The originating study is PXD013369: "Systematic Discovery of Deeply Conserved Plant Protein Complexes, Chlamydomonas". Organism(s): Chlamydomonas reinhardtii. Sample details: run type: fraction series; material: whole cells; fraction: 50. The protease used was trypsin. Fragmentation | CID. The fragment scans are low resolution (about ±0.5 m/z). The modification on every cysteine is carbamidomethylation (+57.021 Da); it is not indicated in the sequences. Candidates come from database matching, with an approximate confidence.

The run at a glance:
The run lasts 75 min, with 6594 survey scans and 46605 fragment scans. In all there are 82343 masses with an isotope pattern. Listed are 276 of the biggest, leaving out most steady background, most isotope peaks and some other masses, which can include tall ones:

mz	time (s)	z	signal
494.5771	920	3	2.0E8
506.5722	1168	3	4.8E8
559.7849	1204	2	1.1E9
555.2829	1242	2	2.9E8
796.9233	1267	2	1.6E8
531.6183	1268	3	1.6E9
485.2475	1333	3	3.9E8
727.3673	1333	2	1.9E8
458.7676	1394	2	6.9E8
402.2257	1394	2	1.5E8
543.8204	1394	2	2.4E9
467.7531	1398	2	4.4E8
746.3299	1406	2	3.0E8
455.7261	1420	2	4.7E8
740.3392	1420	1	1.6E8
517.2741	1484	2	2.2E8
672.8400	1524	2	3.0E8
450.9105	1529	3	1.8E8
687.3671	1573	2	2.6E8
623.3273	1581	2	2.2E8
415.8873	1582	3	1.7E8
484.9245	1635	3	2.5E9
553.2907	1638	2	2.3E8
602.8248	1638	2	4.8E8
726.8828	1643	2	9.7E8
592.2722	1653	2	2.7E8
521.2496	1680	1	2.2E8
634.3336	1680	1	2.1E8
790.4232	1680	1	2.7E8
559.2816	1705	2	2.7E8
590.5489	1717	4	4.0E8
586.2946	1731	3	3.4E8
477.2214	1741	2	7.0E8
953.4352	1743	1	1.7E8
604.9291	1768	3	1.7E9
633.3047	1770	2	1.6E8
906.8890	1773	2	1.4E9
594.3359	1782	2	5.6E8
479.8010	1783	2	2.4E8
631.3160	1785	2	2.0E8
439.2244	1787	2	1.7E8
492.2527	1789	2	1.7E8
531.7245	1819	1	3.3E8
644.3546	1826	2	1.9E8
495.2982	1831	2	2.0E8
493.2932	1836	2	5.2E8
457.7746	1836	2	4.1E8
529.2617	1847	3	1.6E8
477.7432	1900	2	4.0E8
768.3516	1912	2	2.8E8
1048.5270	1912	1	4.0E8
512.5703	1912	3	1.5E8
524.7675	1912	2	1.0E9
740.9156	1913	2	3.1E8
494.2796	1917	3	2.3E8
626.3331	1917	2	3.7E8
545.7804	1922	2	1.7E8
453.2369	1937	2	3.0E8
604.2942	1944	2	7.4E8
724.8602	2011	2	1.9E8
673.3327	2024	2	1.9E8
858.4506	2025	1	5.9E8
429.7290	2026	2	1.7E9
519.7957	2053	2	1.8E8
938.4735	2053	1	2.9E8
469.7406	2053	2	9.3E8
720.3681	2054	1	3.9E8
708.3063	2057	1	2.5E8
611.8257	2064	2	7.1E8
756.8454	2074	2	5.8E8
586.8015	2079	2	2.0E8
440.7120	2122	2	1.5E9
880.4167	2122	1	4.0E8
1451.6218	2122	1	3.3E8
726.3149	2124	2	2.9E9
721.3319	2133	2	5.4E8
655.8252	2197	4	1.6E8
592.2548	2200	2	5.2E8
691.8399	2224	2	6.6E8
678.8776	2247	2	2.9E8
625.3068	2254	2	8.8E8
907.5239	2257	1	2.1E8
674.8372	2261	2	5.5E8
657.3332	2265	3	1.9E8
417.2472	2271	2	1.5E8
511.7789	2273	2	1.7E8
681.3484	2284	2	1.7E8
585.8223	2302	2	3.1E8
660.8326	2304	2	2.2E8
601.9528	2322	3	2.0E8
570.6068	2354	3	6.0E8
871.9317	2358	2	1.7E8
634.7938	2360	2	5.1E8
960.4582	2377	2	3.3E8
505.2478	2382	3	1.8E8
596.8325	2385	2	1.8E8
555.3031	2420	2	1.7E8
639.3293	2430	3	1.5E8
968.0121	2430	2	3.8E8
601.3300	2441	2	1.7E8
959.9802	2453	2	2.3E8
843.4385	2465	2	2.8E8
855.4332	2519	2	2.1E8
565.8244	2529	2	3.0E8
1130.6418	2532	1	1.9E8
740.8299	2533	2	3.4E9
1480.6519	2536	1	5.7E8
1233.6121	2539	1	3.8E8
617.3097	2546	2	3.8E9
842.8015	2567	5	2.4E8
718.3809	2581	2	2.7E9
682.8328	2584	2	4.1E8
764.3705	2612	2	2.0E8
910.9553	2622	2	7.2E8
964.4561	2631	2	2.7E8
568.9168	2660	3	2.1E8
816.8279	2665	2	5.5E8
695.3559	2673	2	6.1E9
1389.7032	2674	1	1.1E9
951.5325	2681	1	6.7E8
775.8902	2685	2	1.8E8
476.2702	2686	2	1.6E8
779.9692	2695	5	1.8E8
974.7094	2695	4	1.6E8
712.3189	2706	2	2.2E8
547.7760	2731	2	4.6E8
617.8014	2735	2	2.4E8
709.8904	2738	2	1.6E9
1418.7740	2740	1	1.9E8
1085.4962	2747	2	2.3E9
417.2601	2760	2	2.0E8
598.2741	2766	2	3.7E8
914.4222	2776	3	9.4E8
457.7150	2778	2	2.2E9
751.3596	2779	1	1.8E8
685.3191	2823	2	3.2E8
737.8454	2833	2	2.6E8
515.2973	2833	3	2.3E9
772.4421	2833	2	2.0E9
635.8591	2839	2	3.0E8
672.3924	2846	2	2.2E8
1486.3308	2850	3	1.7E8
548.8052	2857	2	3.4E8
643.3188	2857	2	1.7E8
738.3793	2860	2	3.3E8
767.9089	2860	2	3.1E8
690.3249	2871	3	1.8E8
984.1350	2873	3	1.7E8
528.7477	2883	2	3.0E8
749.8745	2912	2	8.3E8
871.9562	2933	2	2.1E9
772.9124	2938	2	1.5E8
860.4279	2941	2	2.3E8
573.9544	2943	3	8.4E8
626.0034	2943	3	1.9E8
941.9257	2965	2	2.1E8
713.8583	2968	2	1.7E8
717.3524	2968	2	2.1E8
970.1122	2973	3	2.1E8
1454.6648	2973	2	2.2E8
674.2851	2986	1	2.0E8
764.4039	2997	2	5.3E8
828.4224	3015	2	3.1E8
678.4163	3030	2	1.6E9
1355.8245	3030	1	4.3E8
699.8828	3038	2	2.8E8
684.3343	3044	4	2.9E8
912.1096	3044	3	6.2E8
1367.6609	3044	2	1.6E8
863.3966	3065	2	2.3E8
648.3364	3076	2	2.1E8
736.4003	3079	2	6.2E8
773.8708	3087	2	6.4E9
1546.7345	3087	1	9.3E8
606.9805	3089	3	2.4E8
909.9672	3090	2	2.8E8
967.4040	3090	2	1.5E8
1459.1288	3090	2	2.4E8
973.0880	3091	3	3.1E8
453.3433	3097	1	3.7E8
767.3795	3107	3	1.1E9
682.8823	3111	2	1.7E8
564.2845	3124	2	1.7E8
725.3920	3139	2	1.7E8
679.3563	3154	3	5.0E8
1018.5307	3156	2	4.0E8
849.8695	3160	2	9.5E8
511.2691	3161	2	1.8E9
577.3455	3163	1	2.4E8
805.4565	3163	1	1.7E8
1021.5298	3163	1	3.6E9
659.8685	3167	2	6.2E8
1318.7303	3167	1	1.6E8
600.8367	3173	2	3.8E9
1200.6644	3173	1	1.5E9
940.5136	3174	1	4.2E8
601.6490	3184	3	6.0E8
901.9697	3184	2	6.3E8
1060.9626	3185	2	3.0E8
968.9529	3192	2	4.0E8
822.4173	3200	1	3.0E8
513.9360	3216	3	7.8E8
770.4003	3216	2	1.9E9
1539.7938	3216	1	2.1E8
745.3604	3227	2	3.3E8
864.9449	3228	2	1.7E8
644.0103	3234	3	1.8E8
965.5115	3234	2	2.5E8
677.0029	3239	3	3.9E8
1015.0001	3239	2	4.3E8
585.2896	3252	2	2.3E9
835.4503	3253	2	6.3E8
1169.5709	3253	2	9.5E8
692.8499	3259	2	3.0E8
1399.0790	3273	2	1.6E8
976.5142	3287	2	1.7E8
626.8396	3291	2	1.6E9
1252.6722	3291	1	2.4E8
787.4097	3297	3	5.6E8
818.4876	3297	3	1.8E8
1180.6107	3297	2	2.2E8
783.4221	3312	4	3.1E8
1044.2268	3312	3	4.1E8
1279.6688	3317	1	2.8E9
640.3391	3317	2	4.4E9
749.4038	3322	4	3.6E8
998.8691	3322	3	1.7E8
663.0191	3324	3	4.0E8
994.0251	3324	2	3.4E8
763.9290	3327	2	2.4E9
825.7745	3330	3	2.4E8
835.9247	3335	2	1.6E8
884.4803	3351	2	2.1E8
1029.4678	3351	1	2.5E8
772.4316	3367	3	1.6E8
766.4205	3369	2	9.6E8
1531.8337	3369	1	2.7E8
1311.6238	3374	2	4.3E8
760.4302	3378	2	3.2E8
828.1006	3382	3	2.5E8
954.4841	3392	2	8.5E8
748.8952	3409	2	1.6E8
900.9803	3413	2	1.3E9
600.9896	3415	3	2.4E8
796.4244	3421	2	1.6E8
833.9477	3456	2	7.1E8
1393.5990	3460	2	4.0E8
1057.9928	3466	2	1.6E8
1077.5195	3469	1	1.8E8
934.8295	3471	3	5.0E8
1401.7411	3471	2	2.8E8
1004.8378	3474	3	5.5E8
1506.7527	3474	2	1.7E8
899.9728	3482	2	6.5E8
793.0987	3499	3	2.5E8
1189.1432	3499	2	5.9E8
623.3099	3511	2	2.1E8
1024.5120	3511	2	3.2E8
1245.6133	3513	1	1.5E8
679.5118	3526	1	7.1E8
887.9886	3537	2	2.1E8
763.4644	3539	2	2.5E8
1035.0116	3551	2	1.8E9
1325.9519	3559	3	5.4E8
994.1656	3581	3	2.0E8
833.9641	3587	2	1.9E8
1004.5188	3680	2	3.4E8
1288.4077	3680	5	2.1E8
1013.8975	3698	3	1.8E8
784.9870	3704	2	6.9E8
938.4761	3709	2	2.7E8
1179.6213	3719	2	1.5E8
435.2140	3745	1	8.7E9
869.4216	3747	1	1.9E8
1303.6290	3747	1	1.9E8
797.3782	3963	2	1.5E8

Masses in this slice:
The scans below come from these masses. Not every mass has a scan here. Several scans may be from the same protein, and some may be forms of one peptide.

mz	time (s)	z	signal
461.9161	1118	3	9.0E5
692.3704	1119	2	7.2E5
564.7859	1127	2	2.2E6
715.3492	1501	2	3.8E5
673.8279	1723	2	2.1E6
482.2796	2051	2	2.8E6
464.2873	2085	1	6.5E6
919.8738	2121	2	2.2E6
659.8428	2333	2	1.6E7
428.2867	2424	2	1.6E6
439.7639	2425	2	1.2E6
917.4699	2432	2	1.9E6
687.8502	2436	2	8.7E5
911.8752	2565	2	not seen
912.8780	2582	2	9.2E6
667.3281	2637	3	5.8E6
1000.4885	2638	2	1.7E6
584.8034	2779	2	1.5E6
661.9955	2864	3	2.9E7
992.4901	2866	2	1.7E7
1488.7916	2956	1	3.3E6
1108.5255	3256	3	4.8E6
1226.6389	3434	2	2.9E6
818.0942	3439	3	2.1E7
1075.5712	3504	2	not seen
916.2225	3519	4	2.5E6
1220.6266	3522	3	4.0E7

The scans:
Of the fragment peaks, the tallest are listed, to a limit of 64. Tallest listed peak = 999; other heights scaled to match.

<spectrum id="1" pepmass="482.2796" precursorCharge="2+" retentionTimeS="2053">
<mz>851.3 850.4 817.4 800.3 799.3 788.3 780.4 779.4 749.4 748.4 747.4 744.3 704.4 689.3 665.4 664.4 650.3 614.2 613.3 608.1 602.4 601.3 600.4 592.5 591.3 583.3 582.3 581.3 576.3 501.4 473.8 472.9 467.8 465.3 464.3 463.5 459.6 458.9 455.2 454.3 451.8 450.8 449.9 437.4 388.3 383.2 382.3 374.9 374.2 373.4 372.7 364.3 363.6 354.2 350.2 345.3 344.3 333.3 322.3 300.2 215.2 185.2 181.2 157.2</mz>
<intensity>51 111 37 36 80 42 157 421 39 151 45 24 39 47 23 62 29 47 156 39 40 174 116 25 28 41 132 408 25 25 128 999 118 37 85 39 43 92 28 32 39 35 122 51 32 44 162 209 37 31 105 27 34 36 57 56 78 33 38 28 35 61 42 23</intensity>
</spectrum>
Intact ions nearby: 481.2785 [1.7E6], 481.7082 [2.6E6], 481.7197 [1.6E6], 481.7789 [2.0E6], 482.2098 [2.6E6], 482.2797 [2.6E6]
Peak identities:
388.3 y3
501.4 y4
664.4 y5
779.4 y6
850.4 y7
185.2 b2
300.2 b3
576.3 b5
689.3 b6
817.4 b7
157.2 a2
472.9 parent-H2O^2
665.4 y5 isotope
780.4 y6 isotope
851.3 y7 isotope
Matches:
- IADYILQK, probability 99%
Source protein: Cilia- and flagella-associated protein 45 (CFAP45, A8I9E8)

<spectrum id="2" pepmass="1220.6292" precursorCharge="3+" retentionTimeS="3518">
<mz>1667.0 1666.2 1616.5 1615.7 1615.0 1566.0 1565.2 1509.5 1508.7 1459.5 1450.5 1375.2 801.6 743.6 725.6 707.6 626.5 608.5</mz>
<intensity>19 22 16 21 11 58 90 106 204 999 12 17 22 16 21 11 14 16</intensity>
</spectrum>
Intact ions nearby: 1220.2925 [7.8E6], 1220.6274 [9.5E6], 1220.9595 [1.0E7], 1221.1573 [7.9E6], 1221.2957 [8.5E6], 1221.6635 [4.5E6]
Peak identities:
1459.5 y27^2
1508.7 y28^2
1565.2 y29^2
1615.7 y30^2
1666.2 y31^2
725.6 b7-H2O
Matches:
- SIQTTLVPAGGATVVEFDCPVPGN(deam)FTLLDHSIFR, probability 55%
Source protein: Copper-containing nitrite reductase (CHLRE_08g360550v5, A0A2K3DGH0), if the peptide is right

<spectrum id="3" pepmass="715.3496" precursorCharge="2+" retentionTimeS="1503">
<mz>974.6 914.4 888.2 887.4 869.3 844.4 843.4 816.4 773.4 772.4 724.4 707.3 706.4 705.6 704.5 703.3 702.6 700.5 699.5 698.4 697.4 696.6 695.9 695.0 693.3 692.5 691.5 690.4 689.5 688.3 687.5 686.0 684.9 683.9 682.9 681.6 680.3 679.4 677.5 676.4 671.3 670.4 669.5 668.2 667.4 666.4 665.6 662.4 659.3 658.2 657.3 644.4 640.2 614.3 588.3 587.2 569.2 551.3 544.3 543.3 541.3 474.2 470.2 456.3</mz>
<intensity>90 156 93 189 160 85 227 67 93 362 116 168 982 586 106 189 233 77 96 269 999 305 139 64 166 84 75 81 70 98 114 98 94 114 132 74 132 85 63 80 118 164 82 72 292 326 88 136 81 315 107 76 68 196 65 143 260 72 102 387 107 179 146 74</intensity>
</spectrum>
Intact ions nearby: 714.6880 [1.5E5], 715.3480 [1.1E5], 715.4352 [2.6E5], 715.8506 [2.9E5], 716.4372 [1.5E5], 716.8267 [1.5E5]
Peak identities:
543.3 y5
614.3 y6
772.4 y8
843.4 y9
914.4 y10
587.2 b6
658.2 b7
816.4 b9
887.4 b10
569.2 b6-H2O
640.2 b7-H2O
706.4 parent-H2O^2
544.3 y5 isotope
588.3 b6 isotope
659.3 b7 isotope
773.4 y8 isotope
844.4 y9 isotope
888.2 b10 isotope
Matches:
- EDEAAAAGTAPGITR, probability 90%
Source protein: Uncharacterized protein (CHLRE_09g395621v5, A8J0D6)

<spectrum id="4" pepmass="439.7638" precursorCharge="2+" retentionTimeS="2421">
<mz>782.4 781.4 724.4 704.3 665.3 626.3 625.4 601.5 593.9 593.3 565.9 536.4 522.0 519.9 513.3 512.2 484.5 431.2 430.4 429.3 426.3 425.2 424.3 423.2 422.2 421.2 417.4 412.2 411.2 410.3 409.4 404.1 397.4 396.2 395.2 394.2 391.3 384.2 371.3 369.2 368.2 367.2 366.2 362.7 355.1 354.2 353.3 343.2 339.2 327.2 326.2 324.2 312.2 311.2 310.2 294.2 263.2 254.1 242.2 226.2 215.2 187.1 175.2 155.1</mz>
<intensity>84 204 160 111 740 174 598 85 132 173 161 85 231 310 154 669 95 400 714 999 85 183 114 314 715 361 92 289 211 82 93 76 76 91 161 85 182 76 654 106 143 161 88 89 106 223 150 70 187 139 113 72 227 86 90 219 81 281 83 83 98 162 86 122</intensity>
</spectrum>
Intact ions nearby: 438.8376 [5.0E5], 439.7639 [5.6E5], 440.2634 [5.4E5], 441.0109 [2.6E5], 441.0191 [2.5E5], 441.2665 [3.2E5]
Peak identities:
175.2 y1
312.2 y2
425.2 y3
512.2 y4
625.4 y5
724.4 y6
362.7 y6^2
781.4 y7
391.3 y7^2
155.1 b2
254.1 b3
367.2 b4
704.3 b7
513.3 y4 isotope
626.3 y5 isotope
782.4 y7 isotope
Matches:
- PGVLSLHR, probability 99%
Source protein: Uncharacterized protein (CHLRE_16g695900v5, A0A2K3CS96)

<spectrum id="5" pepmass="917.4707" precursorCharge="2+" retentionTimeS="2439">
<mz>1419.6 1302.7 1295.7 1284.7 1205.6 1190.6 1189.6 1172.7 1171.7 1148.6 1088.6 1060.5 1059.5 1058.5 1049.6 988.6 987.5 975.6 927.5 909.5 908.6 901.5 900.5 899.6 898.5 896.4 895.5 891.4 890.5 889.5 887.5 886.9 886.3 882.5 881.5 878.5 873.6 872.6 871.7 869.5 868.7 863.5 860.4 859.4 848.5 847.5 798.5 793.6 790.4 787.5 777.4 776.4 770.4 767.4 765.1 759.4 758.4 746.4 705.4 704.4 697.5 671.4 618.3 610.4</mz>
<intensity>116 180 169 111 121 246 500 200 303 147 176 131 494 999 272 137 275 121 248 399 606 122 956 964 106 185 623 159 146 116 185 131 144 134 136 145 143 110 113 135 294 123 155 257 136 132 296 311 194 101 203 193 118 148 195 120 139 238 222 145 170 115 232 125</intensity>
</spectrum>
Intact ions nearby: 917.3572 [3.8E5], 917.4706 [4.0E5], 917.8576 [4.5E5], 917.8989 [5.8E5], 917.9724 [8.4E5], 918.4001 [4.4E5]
Peak identities:
618.3 y5
746.4 y6
859.4 y7
987.5 y8
1058.5 y9
1171.7 y10
1284.7 y11
776.4 b6
847.5 b7
975.6 b8
1088.6 b9
758.4 b6-H2O
908.6 parent-H2O^2
860.4 y7 isotope
988.6 y8 isotope
1059.5 y9 isotope
1172.7 y10 isotope
Matches:
- YKEELLAQIQANEER, probability 99%
Source protein: Cilia- and flagella-associated protein 45 (CFAP45, A8I9E8)

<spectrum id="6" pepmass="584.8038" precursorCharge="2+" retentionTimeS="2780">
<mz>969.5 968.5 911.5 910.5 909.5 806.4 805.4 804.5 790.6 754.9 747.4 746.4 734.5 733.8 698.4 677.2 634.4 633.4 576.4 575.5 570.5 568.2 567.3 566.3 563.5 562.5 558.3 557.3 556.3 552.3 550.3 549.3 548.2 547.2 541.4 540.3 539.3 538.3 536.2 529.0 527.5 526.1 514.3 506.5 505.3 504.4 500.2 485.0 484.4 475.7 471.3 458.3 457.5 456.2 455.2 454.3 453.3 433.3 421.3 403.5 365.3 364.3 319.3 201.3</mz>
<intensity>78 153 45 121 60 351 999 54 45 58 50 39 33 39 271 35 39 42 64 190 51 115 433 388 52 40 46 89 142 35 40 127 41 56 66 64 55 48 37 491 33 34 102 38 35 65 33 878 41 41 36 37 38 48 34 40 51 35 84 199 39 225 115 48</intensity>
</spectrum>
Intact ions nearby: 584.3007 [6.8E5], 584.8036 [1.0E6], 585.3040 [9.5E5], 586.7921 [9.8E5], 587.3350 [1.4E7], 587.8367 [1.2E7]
Peak identities:
421.3 y3
536.2 y4
805.4 y7
968.5 y8
485.0 y8^2
201.3 b2
364.3 b3
562.5 b5
633.4 b6
433.3 a4
403.5 y7^2 or y3-H2O
575.5 parent-H2O^2
365.3 b3 isotope
806.4 y7 isotope
969.5 y8 isotope
Matches:
- SLYPTADVFR, probability 95%
Source protein: Uncharacterized protein (CHLRE_16g695900v5, A0A2K3CS96)

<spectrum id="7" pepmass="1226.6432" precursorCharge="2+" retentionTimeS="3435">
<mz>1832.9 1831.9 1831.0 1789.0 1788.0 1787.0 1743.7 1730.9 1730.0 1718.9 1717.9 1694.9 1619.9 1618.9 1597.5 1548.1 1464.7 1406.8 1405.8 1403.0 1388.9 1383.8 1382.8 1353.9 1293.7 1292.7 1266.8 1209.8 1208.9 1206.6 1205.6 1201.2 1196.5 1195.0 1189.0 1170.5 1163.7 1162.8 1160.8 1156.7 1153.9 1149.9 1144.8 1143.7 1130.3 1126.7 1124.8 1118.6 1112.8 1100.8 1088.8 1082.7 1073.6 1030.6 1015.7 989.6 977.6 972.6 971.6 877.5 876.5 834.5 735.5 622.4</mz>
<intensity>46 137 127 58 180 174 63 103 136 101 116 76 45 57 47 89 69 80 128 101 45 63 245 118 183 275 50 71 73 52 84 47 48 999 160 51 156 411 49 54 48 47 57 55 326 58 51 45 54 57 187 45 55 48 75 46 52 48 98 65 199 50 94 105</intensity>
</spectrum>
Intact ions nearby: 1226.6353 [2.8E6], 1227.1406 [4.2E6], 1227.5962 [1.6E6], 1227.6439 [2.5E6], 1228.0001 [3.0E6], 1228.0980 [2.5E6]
Peak identities:
622.4 y6
735.5 y7
834.5 y8
971.6 y9
1118.6 y10
1205.6 y11
1292.7 y12
1405.8 y13
1730.0 y16
1787.0 y17
1088.8 y21^2
1618.9 b15
1717.9 b16
1831.0 b17
1388.9 y13-NH3
1030.6 b10-NH3
1143.7 b11-NH3
1464.7 b14-NH3
972.6 y9 isotope
1206.6 y11 isotope
1293.7 y12 isotope
1406.8 y13 isotope
1619.9 b15 isotope
1718.9 b16 isotope
1730.9 y16 isotope
1788.0 y17 isotope
1831.9 b17 isotope
Matches:
- IYFGNAGPNLISSFHVIGGVFDK, probability 90%
Source protein: Copper-containing nitrite reductase (CHLRE_08g360550v5, A0A2K3DGH0)

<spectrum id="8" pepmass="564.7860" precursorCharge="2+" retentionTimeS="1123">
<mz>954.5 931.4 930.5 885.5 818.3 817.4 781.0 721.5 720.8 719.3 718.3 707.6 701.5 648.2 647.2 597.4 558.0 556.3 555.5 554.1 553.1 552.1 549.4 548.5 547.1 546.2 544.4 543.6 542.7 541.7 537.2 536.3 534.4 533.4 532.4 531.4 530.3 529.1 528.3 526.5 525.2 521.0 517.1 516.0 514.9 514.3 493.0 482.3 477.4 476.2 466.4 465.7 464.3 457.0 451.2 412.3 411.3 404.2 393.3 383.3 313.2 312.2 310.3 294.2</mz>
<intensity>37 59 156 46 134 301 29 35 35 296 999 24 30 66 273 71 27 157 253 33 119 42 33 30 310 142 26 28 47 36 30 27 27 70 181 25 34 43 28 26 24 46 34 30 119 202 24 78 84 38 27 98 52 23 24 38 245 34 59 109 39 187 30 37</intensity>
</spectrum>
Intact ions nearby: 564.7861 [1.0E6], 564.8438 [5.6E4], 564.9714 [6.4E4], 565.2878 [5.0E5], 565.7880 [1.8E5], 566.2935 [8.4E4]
Peak identities:
404.2 y3
532.4 y4
647.2 y5
718.3 y6
817.4 y7
930.5 y8
465.7 y8^2
312.2 b3
411.3 b4
482.3 b5
597.4 b6
954.5 b9
294.2 b3-H2O
393.3 b4-H2O
464.3 b5-H2O
383.3 a4
514.3 y4-H2O or y9^2
412.3 b4 isotope
533.4 y4 isotope
648.2 y5 isotope
719.3 y6 isotope
818.3 y7 isotope
931.4 y8 isotope
Matches:
- TPLVADQNDR, probability 99%
Source protein: Copper-containing nitrite reductase (CHLRE_08g360550v5, A0A2K3DGH0)

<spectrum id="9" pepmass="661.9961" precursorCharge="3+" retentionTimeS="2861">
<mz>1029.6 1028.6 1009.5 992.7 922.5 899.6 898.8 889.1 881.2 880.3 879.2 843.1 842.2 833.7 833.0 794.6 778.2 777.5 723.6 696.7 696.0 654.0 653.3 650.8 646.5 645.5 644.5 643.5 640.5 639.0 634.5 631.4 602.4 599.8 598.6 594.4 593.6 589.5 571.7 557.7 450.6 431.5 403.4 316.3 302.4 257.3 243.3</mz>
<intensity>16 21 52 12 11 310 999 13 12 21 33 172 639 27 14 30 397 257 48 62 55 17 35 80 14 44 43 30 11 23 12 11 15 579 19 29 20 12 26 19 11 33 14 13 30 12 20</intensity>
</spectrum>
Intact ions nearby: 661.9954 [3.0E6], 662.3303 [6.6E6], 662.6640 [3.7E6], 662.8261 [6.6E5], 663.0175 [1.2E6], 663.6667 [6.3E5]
Peak identities:
639.0 y11^2
696.0 y12^2
777.5 y13^2
842.2 y14^2
898.8 y15^2
643.5 y16^3
302.4 b3
431.5 b4
594.4 b5
Matches:
- GMLEYNYVDGLDEKPLK, probability 99%
Source protein: Copper-containing nitrite reductase (CHLRE_08g360550v5, A0A2K3DGH0)

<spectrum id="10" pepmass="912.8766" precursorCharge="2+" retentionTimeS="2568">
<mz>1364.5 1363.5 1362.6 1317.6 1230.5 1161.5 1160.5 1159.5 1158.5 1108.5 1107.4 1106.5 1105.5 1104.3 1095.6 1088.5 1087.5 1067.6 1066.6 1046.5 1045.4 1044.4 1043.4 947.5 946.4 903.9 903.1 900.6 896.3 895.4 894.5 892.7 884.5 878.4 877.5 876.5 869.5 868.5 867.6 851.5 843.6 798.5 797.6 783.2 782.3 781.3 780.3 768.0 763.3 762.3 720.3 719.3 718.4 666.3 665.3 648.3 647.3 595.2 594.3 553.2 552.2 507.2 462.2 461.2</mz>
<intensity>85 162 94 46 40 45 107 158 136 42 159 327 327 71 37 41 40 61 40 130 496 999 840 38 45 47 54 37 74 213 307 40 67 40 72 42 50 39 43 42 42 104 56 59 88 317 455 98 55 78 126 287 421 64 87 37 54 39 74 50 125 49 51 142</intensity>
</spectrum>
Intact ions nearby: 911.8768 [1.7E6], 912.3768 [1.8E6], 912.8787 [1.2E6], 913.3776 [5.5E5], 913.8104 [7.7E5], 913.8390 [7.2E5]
Peak identities:
461.2 y4
718.4 y6
1043.4 y9
1158.5 y10
507.2 b4
594.3 b5
665.3 b6
780.3 b7
877.5 b8
1105.5 b10
1362.6 b12
647.3 b6-H2O
762.3 b7-H2O
1087.5 b10-H2O
462.2 y4 isotope
595.2 b5 isotope
878.4 b8 isotope
Matches:
- DIYDSADPPMPCPGCK via the M+2 peak, probability 99%
Source protein: Copper-containing nitrite reductase (CHLRE_08g360550v5, A0A2K3DGH0)

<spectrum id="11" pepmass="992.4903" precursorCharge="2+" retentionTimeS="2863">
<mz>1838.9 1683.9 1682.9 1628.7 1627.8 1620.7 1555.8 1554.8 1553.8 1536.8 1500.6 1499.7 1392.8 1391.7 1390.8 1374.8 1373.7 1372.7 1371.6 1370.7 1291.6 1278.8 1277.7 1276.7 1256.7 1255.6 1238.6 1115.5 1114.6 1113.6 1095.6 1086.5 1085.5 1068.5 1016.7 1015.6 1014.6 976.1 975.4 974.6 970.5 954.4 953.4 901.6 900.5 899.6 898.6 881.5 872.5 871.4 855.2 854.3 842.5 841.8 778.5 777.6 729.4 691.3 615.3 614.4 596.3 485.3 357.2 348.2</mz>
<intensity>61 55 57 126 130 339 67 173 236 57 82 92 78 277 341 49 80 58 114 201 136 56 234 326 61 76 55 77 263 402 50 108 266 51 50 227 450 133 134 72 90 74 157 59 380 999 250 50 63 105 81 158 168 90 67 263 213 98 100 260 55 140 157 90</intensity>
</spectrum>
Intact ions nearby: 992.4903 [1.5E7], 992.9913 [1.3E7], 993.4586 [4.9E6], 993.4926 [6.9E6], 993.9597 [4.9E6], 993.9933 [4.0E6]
The same neutral mass as scan 9, at another charge and at about the same time. Recurring here: that scan's y13^2, y14^2 and y15^2.
Peak identities:
357.2 y3
485.3 y4
614.4 y5
729.4 y6
842.5 y7
899.6 y8
1014.6 y9
1113.6 y10
1276.7 y11
1390.8 y12
1553.8 y13
777.6 y13^2
1682.9 y14
841.8 y14^2
898.6 y15^2
871.4 b7
970.5 b8
1085.5 b9
1255.6 b11
1370.7 b12
1499.7 b13
1627.8 b14
596.3 y5-H2O
881.5 y8-H2O
1095.6 y10-H2O
1373.7 y12-NH3
1536.8 y13-NH3
691.3 b6-NH3
854.3 b7-NH3
953.4 b8-NH3
1068.5 b9-NH3
1238.6 b11-NH3
615.3 y5 isotope
855.2 b7-NH3 isotope
872.5 b7 isotope
900.5 y8 isotope
954.4 b8-NH3 isotope
1015.6 y9 isotope
1086.5 b9 isotope
1114.6 y10 isotope
1256.7 b11 isotope
1277.7 y11 isotope
1371.6 b12 isotope
1374.8 y12-NH3 isotope
1391.7 y12 isotope
1500.6 b13 isotope
1554.8 y13 isotope
1628.7 b14 isotope
1683.9 y14 isotope
Matches:
- GMLEYNYVDGLDEKPLK, probability 99%
Source protein: Copper-containing nitrite reductase (CHLRE_08g360550v5, A0A2K3DGH0)

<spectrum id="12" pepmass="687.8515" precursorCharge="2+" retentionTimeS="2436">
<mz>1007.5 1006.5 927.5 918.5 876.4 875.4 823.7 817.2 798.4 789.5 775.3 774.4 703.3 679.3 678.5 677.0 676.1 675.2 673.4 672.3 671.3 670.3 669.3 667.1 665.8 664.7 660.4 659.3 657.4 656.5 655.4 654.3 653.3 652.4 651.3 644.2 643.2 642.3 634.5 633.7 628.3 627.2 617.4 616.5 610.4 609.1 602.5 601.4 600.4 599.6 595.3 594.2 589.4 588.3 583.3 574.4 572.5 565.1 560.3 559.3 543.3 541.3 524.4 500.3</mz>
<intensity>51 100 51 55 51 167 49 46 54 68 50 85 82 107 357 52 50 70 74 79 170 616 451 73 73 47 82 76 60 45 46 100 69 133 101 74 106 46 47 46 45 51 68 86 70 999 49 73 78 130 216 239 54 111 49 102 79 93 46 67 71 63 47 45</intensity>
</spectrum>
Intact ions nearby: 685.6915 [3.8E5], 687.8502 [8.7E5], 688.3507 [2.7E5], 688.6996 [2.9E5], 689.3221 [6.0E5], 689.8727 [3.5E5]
Peak identities:
574.4 y6
703.3 y7
774.4 y8
875.4 y9
1006.5 y10
609.1 y12^2
652.4 y13^2
500.3 b5
583.3 b6-H2O
654.3 b7-H2O
678.5 parent-H2O^2
655.4 b7-H2O isotope
775.3 y8 isotope
876.4 y9 isotope
1007.5 y10 isotope
Matches:
- ASPIMTAEDVAAAK, probability 99%
Source protein: Cilia- and flagella-associated protein 45 (CFAP45, A8I9E8)

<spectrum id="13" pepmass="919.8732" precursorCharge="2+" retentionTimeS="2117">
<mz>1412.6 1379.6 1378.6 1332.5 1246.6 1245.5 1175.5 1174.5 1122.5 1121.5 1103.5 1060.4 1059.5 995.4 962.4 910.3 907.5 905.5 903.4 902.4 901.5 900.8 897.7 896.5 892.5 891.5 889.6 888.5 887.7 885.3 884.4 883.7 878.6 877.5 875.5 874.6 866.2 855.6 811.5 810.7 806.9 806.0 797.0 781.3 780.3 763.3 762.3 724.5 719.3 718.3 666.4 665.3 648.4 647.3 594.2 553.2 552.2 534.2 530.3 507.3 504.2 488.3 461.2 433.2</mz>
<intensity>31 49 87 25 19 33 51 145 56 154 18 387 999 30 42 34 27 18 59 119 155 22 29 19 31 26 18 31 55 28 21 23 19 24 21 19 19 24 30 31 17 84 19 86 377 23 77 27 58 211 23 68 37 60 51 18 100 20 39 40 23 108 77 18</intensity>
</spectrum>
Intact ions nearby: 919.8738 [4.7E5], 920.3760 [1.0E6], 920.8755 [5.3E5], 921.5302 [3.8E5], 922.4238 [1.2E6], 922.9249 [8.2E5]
Peak identities:
461.2 y4
718.3 y6
962.4 y8
1059.5 y9
530.3 y9^2
1174.5 y10
1245.5 y11
1332.5 y12
724.5 y13^2
806.0 y14^2
507.3 b4
594.2 b5
665.3 b6
780.3 b7
877.5 b8
1121.5 b10
1378.6 b12
647.3 b6-H2O
762.3 b7-H2O
1103.5 b10-H2O
666.4 b6 isotope
719.3 y6 isotope
781.3 b7 isotope
1060.4 y9 isotope
1122.5 b10 isotope
1175.5 y10 isotope
1246.6 y11 isotope
1379.6 b12 isotope
Matches:
- DIYDSADPPM(ox)PCPGCK, probability 99%
Source protein: Copper-containing nitrite reductase (CHLRE_08g360550v5, A0A2K3DGH0)

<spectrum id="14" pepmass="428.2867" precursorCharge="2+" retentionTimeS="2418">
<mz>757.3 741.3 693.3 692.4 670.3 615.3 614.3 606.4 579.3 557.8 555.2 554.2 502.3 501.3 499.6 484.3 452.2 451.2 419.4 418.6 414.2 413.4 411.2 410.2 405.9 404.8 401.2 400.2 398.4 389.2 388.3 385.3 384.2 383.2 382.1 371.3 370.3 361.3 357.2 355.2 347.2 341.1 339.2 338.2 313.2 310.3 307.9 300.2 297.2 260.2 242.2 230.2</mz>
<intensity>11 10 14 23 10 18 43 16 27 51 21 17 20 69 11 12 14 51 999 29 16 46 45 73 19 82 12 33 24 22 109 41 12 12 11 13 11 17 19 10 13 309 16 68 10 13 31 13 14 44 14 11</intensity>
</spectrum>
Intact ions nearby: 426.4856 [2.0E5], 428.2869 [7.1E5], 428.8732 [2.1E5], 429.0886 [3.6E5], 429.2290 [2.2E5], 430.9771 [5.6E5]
Peak identities:
260.2 y2
388.3 y3
501.3 y4
614.3 y5
307.9 y5^2
338.2 b3-NH3
451.2 b4-NH3
579.3 b5-NH3
692.4 b6-NH3
419.4 parent-H2O^2
389.2 y3 isotope
452.2 b4-NH3 isotope
502.3 y4 isotope
615.3 y5 isotope
693.3 b6-NH3 isotope
Matches:
- QLLLQIK, probability 60%
Source protein: Cilia- and flagella-associated protein 45 (CFAP45, A8I9E8), if the peptide is right

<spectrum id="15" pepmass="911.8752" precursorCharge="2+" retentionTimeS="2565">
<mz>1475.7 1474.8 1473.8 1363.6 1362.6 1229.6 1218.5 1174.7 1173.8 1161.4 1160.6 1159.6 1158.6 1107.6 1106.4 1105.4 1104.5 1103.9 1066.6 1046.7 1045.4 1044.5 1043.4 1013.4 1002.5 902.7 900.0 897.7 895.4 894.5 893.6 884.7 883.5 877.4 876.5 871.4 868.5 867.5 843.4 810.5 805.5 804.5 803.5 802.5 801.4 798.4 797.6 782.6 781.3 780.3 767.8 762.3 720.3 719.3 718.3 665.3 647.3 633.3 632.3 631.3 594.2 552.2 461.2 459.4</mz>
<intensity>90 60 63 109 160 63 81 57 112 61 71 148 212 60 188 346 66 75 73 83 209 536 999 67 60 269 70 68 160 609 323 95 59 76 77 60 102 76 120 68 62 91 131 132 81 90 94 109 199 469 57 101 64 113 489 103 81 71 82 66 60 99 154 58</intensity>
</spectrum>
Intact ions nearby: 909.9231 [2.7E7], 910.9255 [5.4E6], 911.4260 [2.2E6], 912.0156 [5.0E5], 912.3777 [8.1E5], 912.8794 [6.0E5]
Compared with scan 13, the neutral mass is about 16.00 Da lighter. Shared peaks include scan 13's b5, b6, b7, b8, y4 and y6. Shifted by that mass: scan 13's b10 to 1105.4, b12 to 1362.6, y9 to 1043.4, y10 to 1158.6, y11 to 1229.6.
Peak identities:
461.2 y4
718.3 y6
1043.4 y9
1158.6 y10
1229.6 y11
594.2 b5
665.3 b6
780.3 b7
877.4 b8
1105.4 b10
1362.6 b12
647.3 b6-H2O
762.3 b7-H2O
902.7 parent-H2O^2
719.3 y6 isotope
781.3 b7 isotope
1044.5 y9 isotope
1106.4 b10 isotope
1159.6 y10 isotope
1363.6 b12 isotope
Matches:
- DIYDSADPPMPCPGCK, probability 90%
Source protein: Copper-containing nitrite reductase (CHLRE_08g360550v5, A0A2K3DGH0)

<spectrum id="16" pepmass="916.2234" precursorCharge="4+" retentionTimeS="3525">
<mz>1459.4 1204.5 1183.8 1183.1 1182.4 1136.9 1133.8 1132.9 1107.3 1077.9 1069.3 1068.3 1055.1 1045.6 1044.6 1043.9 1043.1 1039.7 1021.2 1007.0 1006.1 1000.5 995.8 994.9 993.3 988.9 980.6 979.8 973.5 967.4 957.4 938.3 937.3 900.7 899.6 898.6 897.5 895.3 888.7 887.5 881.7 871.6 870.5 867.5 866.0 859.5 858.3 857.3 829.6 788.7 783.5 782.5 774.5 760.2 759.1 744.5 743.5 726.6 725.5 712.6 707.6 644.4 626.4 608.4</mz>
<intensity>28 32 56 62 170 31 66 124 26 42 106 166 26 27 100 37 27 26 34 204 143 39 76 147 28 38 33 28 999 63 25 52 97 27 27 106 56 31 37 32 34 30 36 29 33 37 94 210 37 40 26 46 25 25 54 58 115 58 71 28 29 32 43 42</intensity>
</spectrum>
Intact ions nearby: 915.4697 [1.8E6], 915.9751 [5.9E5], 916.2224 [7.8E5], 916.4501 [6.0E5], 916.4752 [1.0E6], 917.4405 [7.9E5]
Peak identities:
774.5 y6
887.5 y7
1000.5 y8
857.3 y15^2
937.3 y16^2
994.9 y17^2
1068.3 y18^2
1132.9 y19^2
1182.4 y20^2
1006.1 y28^3
644.4 b6
743.5 b7
744.5 b7 isotope
Matches:
- SIQTTLVPAGGATVVEFDCPVPGNFTLLDHSIFR via the M+3 peak, probability 70%
- SIQTTLVPAGGATVVEFDCPVPGN(deam)FTLLDHSIFR via the M+2 peak, probability 20%
Deamidation and a 13C precursor both add about 1 Da.
Source protein: Copper-containing nitrite reductase (CHLRE_08g360550v5, A0A2K3DGH0)

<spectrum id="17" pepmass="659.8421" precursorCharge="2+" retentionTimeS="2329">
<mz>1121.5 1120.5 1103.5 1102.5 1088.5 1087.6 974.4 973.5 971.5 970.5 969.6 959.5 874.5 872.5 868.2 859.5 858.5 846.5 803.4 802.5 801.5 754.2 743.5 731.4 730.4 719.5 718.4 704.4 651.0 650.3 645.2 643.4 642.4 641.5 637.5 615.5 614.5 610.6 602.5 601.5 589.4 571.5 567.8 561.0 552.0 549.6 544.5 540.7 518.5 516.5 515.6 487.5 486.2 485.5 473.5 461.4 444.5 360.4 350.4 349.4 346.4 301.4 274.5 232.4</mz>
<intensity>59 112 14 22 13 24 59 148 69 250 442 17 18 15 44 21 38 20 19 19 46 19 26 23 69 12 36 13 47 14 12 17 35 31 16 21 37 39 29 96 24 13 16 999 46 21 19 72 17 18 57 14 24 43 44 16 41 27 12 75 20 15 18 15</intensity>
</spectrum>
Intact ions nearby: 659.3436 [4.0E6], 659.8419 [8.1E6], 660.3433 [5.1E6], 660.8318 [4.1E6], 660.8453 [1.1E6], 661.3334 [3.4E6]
Peak identities:
360.4 y3
601.5 y6
730.4 y7
801.5 y8
858.5 y9
973.5 y10
1120.5 y11
561.0 y11^2
610.6 y12^2
589.4 b6
718.4 b7
846.5 b9
959.5 b10
1087.6 b11
1102.5 y11-H2O
651.0 parent-H2O^2
602.5 y6 isotope
719.5 b7 isotope
731.4 y7 isotope
802.5 y8 isotope
859.5 y9 isotope
974.4 y10 isotope
1088.5 b11 isotope
1103.5 y11-H2O isotope
1121.5 y11 isotope
Matches:
- VVFN(deam)GAEGALQGR, probability 99%
Source protein: Copper-containing nitrite reductase (CHLRE_08g360550v5, A0A2K3DGH0)

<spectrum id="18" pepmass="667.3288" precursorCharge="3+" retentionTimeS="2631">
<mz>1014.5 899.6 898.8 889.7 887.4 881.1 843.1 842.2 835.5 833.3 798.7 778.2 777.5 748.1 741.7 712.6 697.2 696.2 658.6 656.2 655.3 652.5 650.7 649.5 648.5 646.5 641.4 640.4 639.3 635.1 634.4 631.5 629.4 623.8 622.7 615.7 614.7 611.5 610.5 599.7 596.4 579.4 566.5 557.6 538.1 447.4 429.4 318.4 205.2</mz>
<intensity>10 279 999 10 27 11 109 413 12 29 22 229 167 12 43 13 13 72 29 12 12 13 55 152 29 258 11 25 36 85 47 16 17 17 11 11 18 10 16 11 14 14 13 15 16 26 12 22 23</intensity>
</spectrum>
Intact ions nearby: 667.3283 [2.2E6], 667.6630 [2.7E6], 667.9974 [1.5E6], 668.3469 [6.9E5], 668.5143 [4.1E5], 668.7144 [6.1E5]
Against scan 9, this peptide measures about 16.00 Da heavier. Recurring here: that scan's y11^2, y12^2, y13^2, y14^2 and y15^2. Shifted by that mass, divided by the ion's charge: scan 9's b3 to 318.4, b4 to 447.4, y16^3 to 648.5.
Peak identities:
639.3 y11^2
696.2 y12^2
777.5 y13^2
842.2 y14^2
898.8 y15^2
648.5 y16^3
205.2 b2
318.4 b3
447.4 b4
887.4 b7
833.3 y14-H2O^2
Matches:
- GM(ox)LEYNYVDGLDEKPLK, probability 99%
Source protein: Copper-containing nitrite reductase (CHLRE_08g360550v5, A0A2K3DGH0)

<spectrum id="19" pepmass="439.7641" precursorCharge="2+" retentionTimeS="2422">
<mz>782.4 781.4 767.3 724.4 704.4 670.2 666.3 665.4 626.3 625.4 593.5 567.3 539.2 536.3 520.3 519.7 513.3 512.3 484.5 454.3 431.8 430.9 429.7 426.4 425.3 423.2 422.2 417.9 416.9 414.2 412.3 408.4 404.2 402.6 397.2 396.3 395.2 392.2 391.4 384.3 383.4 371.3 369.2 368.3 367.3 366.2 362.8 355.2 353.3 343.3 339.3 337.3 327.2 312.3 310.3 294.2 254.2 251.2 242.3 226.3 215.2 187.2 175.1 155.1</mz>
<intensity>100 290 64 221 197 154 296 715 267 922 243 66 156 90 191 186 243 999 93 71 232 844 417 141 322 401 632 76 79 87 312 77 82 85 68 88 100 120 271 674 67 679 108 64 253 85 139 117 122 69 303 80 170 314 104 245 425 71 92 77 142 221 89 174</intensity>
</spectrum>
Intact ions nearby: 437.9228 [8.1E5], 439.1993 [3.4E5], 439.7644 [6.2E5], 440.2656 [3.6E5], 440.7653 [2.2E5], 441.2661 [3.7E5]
Same precursor as scan 4 and at about the same time. The peaks in common include that scan's y2, y3, y4, y5, y6, y6^2, y7 and y7^2.
Peak identities:
175.1 y1
312.3 y2
425.3 y3
512.3 y4
625.4 y5
724.4 y6
362.8 y6^2
781.4 y7
391.4 y7^2
155.1 b2
254.2 b3
367.3 b4
454.3 b5
567.3 b6
704.4 b7
294.2 y2-H2O
226.3 a3
430.9 parent-H2O^2
368.3 b4 isotope
513.3 y4 isotope
626.3 y5 isotope
782.4 y7 isotope
Matches:
- PGVLSLHR, probability 99%
Source protein: Uncharacterized protein (CHLRE_16g695900v5, A0A2K3CS96)

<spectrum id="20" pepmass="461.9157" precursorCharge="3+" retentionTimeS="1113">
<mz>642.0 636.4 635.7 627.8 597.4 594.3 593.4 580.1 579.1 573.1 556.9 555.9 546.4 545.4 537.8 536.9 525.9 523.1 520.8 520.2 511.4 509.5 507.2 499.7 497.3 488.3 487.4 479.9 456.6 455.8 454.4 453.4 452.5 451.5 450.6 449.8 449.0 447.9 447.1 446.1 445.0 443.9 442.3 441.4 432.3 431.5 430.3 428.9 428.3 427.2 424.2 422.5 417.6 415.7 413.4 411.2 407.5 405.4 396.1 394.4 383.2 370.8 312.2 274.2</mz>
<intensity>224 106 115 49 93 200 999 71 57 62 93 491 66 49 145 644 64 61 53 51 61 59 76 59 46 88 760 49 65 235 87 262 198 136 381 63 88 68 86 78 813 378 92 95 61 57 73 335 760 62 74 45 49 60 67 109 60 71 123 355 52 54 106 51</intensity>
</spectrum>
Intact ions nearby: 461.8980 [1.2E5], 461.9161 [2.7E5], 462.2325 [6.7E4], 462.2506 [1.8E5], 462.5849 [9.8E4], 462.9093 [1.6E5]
Relative to scan 8, this peptide measures about 255.17 Da heavier. The peaks in common include scan 8's b3, b4 and b6. Moved by the same mass, divided by the ion's charge: that scan's y8^2 to 593.4 (y10^2 here).
Peak identities:
274.2 y2
430.3 y3
545.4 y4
394.4 y6^2
487.4 y8^2
536.9 y9^2
593.4 y10^2
396.1 y10^3
642.0 y11^2
428.3 y11^3
312.2 b3
411.2 b4
597.4 b6
555.9 b10^2
Matches:
- TPLVADQNDRVR, probability 99%
Source protein: Copper-containing nitrite reductase (CHLRE_08g360550v5, A0A2K3DGH0)

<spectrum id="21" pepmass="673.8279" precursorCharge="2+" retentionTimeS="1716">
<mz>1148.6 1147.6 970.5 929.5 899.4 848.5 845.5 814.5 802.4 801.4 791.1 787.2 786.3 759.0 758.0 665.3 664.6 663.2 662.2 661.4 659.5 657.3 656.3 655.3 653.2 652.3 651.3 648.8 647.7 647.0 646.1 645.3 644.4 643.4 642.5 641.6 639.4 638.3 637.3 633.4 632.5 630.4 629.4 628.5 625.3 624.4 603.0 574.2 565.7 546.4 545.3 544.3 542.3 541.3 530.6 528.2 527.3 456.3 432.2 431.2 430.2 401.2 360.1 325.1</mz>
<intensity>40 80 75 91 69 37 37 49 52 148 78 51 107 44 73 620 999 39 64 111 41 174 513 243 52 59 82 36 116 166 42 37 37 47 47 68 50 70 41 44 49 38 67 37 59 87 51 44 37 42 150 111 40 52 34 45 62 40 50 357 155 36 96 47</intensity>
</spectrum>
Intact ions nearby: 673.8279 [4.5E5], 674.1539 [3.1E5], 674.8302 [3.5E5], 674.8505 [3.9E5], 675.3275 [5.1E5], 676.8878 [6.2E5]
Peak identities:
360.1 y3
431.2 y4
544.3 y5
801.4 y7
929.5 y8
1147.6 y10
527.3 y5-NH3
655.3 y6-H2O
656.3 b6-H2O
786.3 b7-NH3
899.4 b8-NH3
970.5 b9-NH3
664.6 parent-H2O^2
432.2 y4 isotope
657.3 b6-H2O isotope
787.2 b7-NH3 isotope
802.4 y7 isotope
1148.6 y10 isotope
Matches:
- QASMQQELANAR, probability 99%
Source protein: Cilia- and flagella-associated protein 45 (CFAP45, A8I9E8)

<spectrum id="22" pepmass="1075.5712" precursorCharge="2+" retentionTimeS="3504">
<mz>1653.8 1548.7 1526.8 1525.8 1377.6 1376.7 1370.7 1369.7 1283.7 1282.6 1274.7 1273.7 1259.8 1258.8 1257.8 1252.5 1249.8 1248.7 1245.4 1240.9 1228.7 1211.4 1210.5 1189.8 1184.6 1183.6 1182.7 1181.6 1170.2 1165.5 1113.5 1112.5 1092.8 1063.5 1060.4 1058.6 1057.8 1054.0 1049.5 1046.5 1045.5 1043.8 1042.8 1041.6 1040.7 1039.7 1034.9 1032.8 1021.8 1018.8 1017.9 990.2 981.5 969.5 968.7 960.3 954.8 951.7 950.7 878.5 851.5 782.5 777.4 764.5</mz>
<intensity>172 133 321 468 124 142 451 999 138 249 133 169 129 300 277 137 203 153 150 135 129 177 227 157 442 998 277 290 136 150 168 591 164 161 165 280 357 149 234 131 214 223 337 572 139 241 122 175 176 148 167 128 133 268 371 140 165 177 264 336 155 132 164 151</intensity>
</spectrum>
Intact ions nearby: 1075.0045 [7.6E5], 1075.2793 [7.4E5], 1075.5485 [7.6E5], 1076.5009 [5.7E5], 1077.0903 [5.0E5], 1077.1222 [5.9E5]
Peak identities: none
Matches: unknown

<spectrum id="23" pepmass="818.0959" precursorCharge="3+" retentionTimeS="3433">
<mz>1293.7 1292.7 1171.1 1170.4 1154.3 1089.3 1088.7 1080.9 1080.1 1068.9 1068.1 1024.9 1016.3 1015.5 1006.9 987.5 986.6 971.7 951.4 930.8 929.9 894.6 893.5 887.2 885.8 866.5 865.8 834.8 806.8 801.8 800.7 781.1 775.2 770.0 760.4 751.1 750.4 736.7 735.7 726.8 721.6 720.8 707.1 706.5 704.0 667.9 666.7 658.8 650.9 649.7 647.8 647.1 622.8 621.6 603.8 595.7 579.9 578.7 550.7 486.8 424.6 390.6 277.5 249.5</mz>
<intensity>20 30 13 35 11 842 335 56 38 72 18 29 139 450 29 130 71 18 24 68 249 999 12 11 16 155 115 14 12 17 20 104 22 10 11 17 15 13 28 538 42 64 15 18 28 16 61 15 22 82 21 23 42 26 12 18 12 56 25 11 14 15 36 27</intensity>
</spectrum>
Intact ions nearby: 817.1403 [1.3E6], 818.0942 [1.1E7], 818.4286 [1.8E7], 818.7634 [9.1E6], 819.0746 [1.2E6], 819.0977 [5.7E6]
The same neutral mass as scan 7, in a different charge state and at about the same time. Shared peaks include scan 7's y6, y7 and y21^2.
Peak identities:
622.8 y6
735.7 y7
647.1 y12^2
865.8 y16^2
929.9 y18^2
1015.5 y20^2
1088.7 y21^2
1170.4 y22^2
277.5 b2
666.7 b6
649.7 b6-NH3
249.5 a2
667.9 b6 isotope
736.7 y7 isotope
Matches:
- IYFGNAGPNLISSFHVIGGVFDK, probability 99%
Source protein: Copper-containing nitrite reductase (CHLRE_08g360550v5, A0A2K3DGH0)

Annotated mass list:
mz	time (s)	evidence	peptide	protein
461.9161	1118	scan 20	TPLVADQNDRVR	Copper-containing nitrite reductase (A0A2K3DGH0)
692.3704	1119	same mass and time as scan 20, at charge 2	TPLVADQNDRVR	Copper-containing nitrite reductase (A0A2K3DGH0)
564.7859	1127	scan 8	TPLVADQNDR	Copper-containing nitrite reductase (A0A2K3DGH0)
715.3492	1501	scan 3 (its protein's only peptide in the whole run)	EDEAAAAGTAPGITR	Uncharacterized protein (A8J0D6) (rests on one peptide)
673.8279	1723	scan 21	QASMQQELANAR	CFAP45
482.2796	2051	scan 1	IADYILQK	CFAP45
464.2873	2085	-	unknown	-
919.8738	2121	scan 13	DIYDSADPPM(ox)PCPGCK	Copper-containing nitrite reductase (A0A2K3DGH0)
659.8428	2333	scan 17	VVFN(deam)GAEGALQGR	Copper-containing nitrite reductase (A0A2K3DGH0)
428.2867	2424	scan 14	QLLLQIK (uncertain)	CFAP45, if the peptide is right
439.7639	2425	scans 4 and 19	PGVLSLHR	Uncharacterized protein (A0A2K3CS96)
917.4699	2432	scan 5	YKEELLAQIQANEER	CFAP45
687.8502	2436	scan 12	ASPIMTAEDVAAAK	CFAP45
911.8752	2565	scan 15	DIYDSADPPMPCPGCK	Copper-containing nitrite reductase (A0A2K3DGH0)
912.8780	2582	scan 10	DIYDSADPPMPCPGCK via the M+2 peak	Copper-containing nitrite reductase (A0A2K3DGH0)
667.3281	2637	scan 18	GM(ox)LEYNYVDGLDEKPLK	Copper-containing nitrite reductase (A0A2K3DGH0)
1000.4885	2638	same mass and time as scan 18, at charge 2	GM(ox)LEYNYVDGLDEKPLK	Copper-containing nitrite reductase (A0A2K3DGH0)
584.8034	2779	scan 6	SLYPTADVFR	Uncharacterized protein (A0A2K3CS96)
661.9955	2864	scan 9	GMLEYNYVDGLDEKPLK	Copper-containing nitrite reductase (A0A2K3DGH0)
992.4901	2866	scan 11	GMLEYNYVDGLDEKPLK	Copper-containing nitrite reductase (A0A2K3DGH0)
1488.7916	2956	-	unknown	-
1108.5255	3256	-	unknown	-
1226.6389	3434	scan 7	IYFGNAGPNLISSFHVIGGVFDK	Copper-containing nitrite reductase (A0A2K3DGH0)
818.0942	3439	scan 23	IYFGNAGPNLISSFHVIGGVFDK	Copper-containing nitrite reductase (A0A2K3DGH0)
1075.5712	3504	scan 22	unknown	-
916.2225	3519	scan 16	SIQTTLVPAGGATVVEFDCPVPGNFTLLDHSIFR via the M+3 peak (uncertain)	Copper-containing nitrite reductase (A0A2K3DGH0)
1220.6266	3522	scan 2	SIQTTLVPAGGATVVEFDCPVPGN(deam)FTLLDHSIFR (uncertain)	Copper-containing nitrite reductase (A0A2K3DGH0), if the peptide is right

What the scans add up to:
- Scans 1, 5, 12 and 21: 4 peptides of Cilia- and flagella-associated protein 45 (CFAP45, A8I9E8). These scans cover residues 71-84, 296-303, 369-380 and 430-444 of its 501 residues. Scan 14 may belong here too.
- Scans 4, 6 and 19: 2 peptides of Uncharacterized protein (CHLRE_16g695900v5, A0A2K3CS96). These scans cover residues 66-73 and 98-107 of its 230 residues.
- Scans 7, 8, 9, 10, 11, 13, 15, 16, 17, 18, 20 and 23: 7 peptides of Copper-containing nitrite reductase (CHLRE_08g360550v5, A0A2K3DGH0). These scans cover residues 418-482, 496-529 and 550-565 of its 568 residues. Scan 2 may belong here too.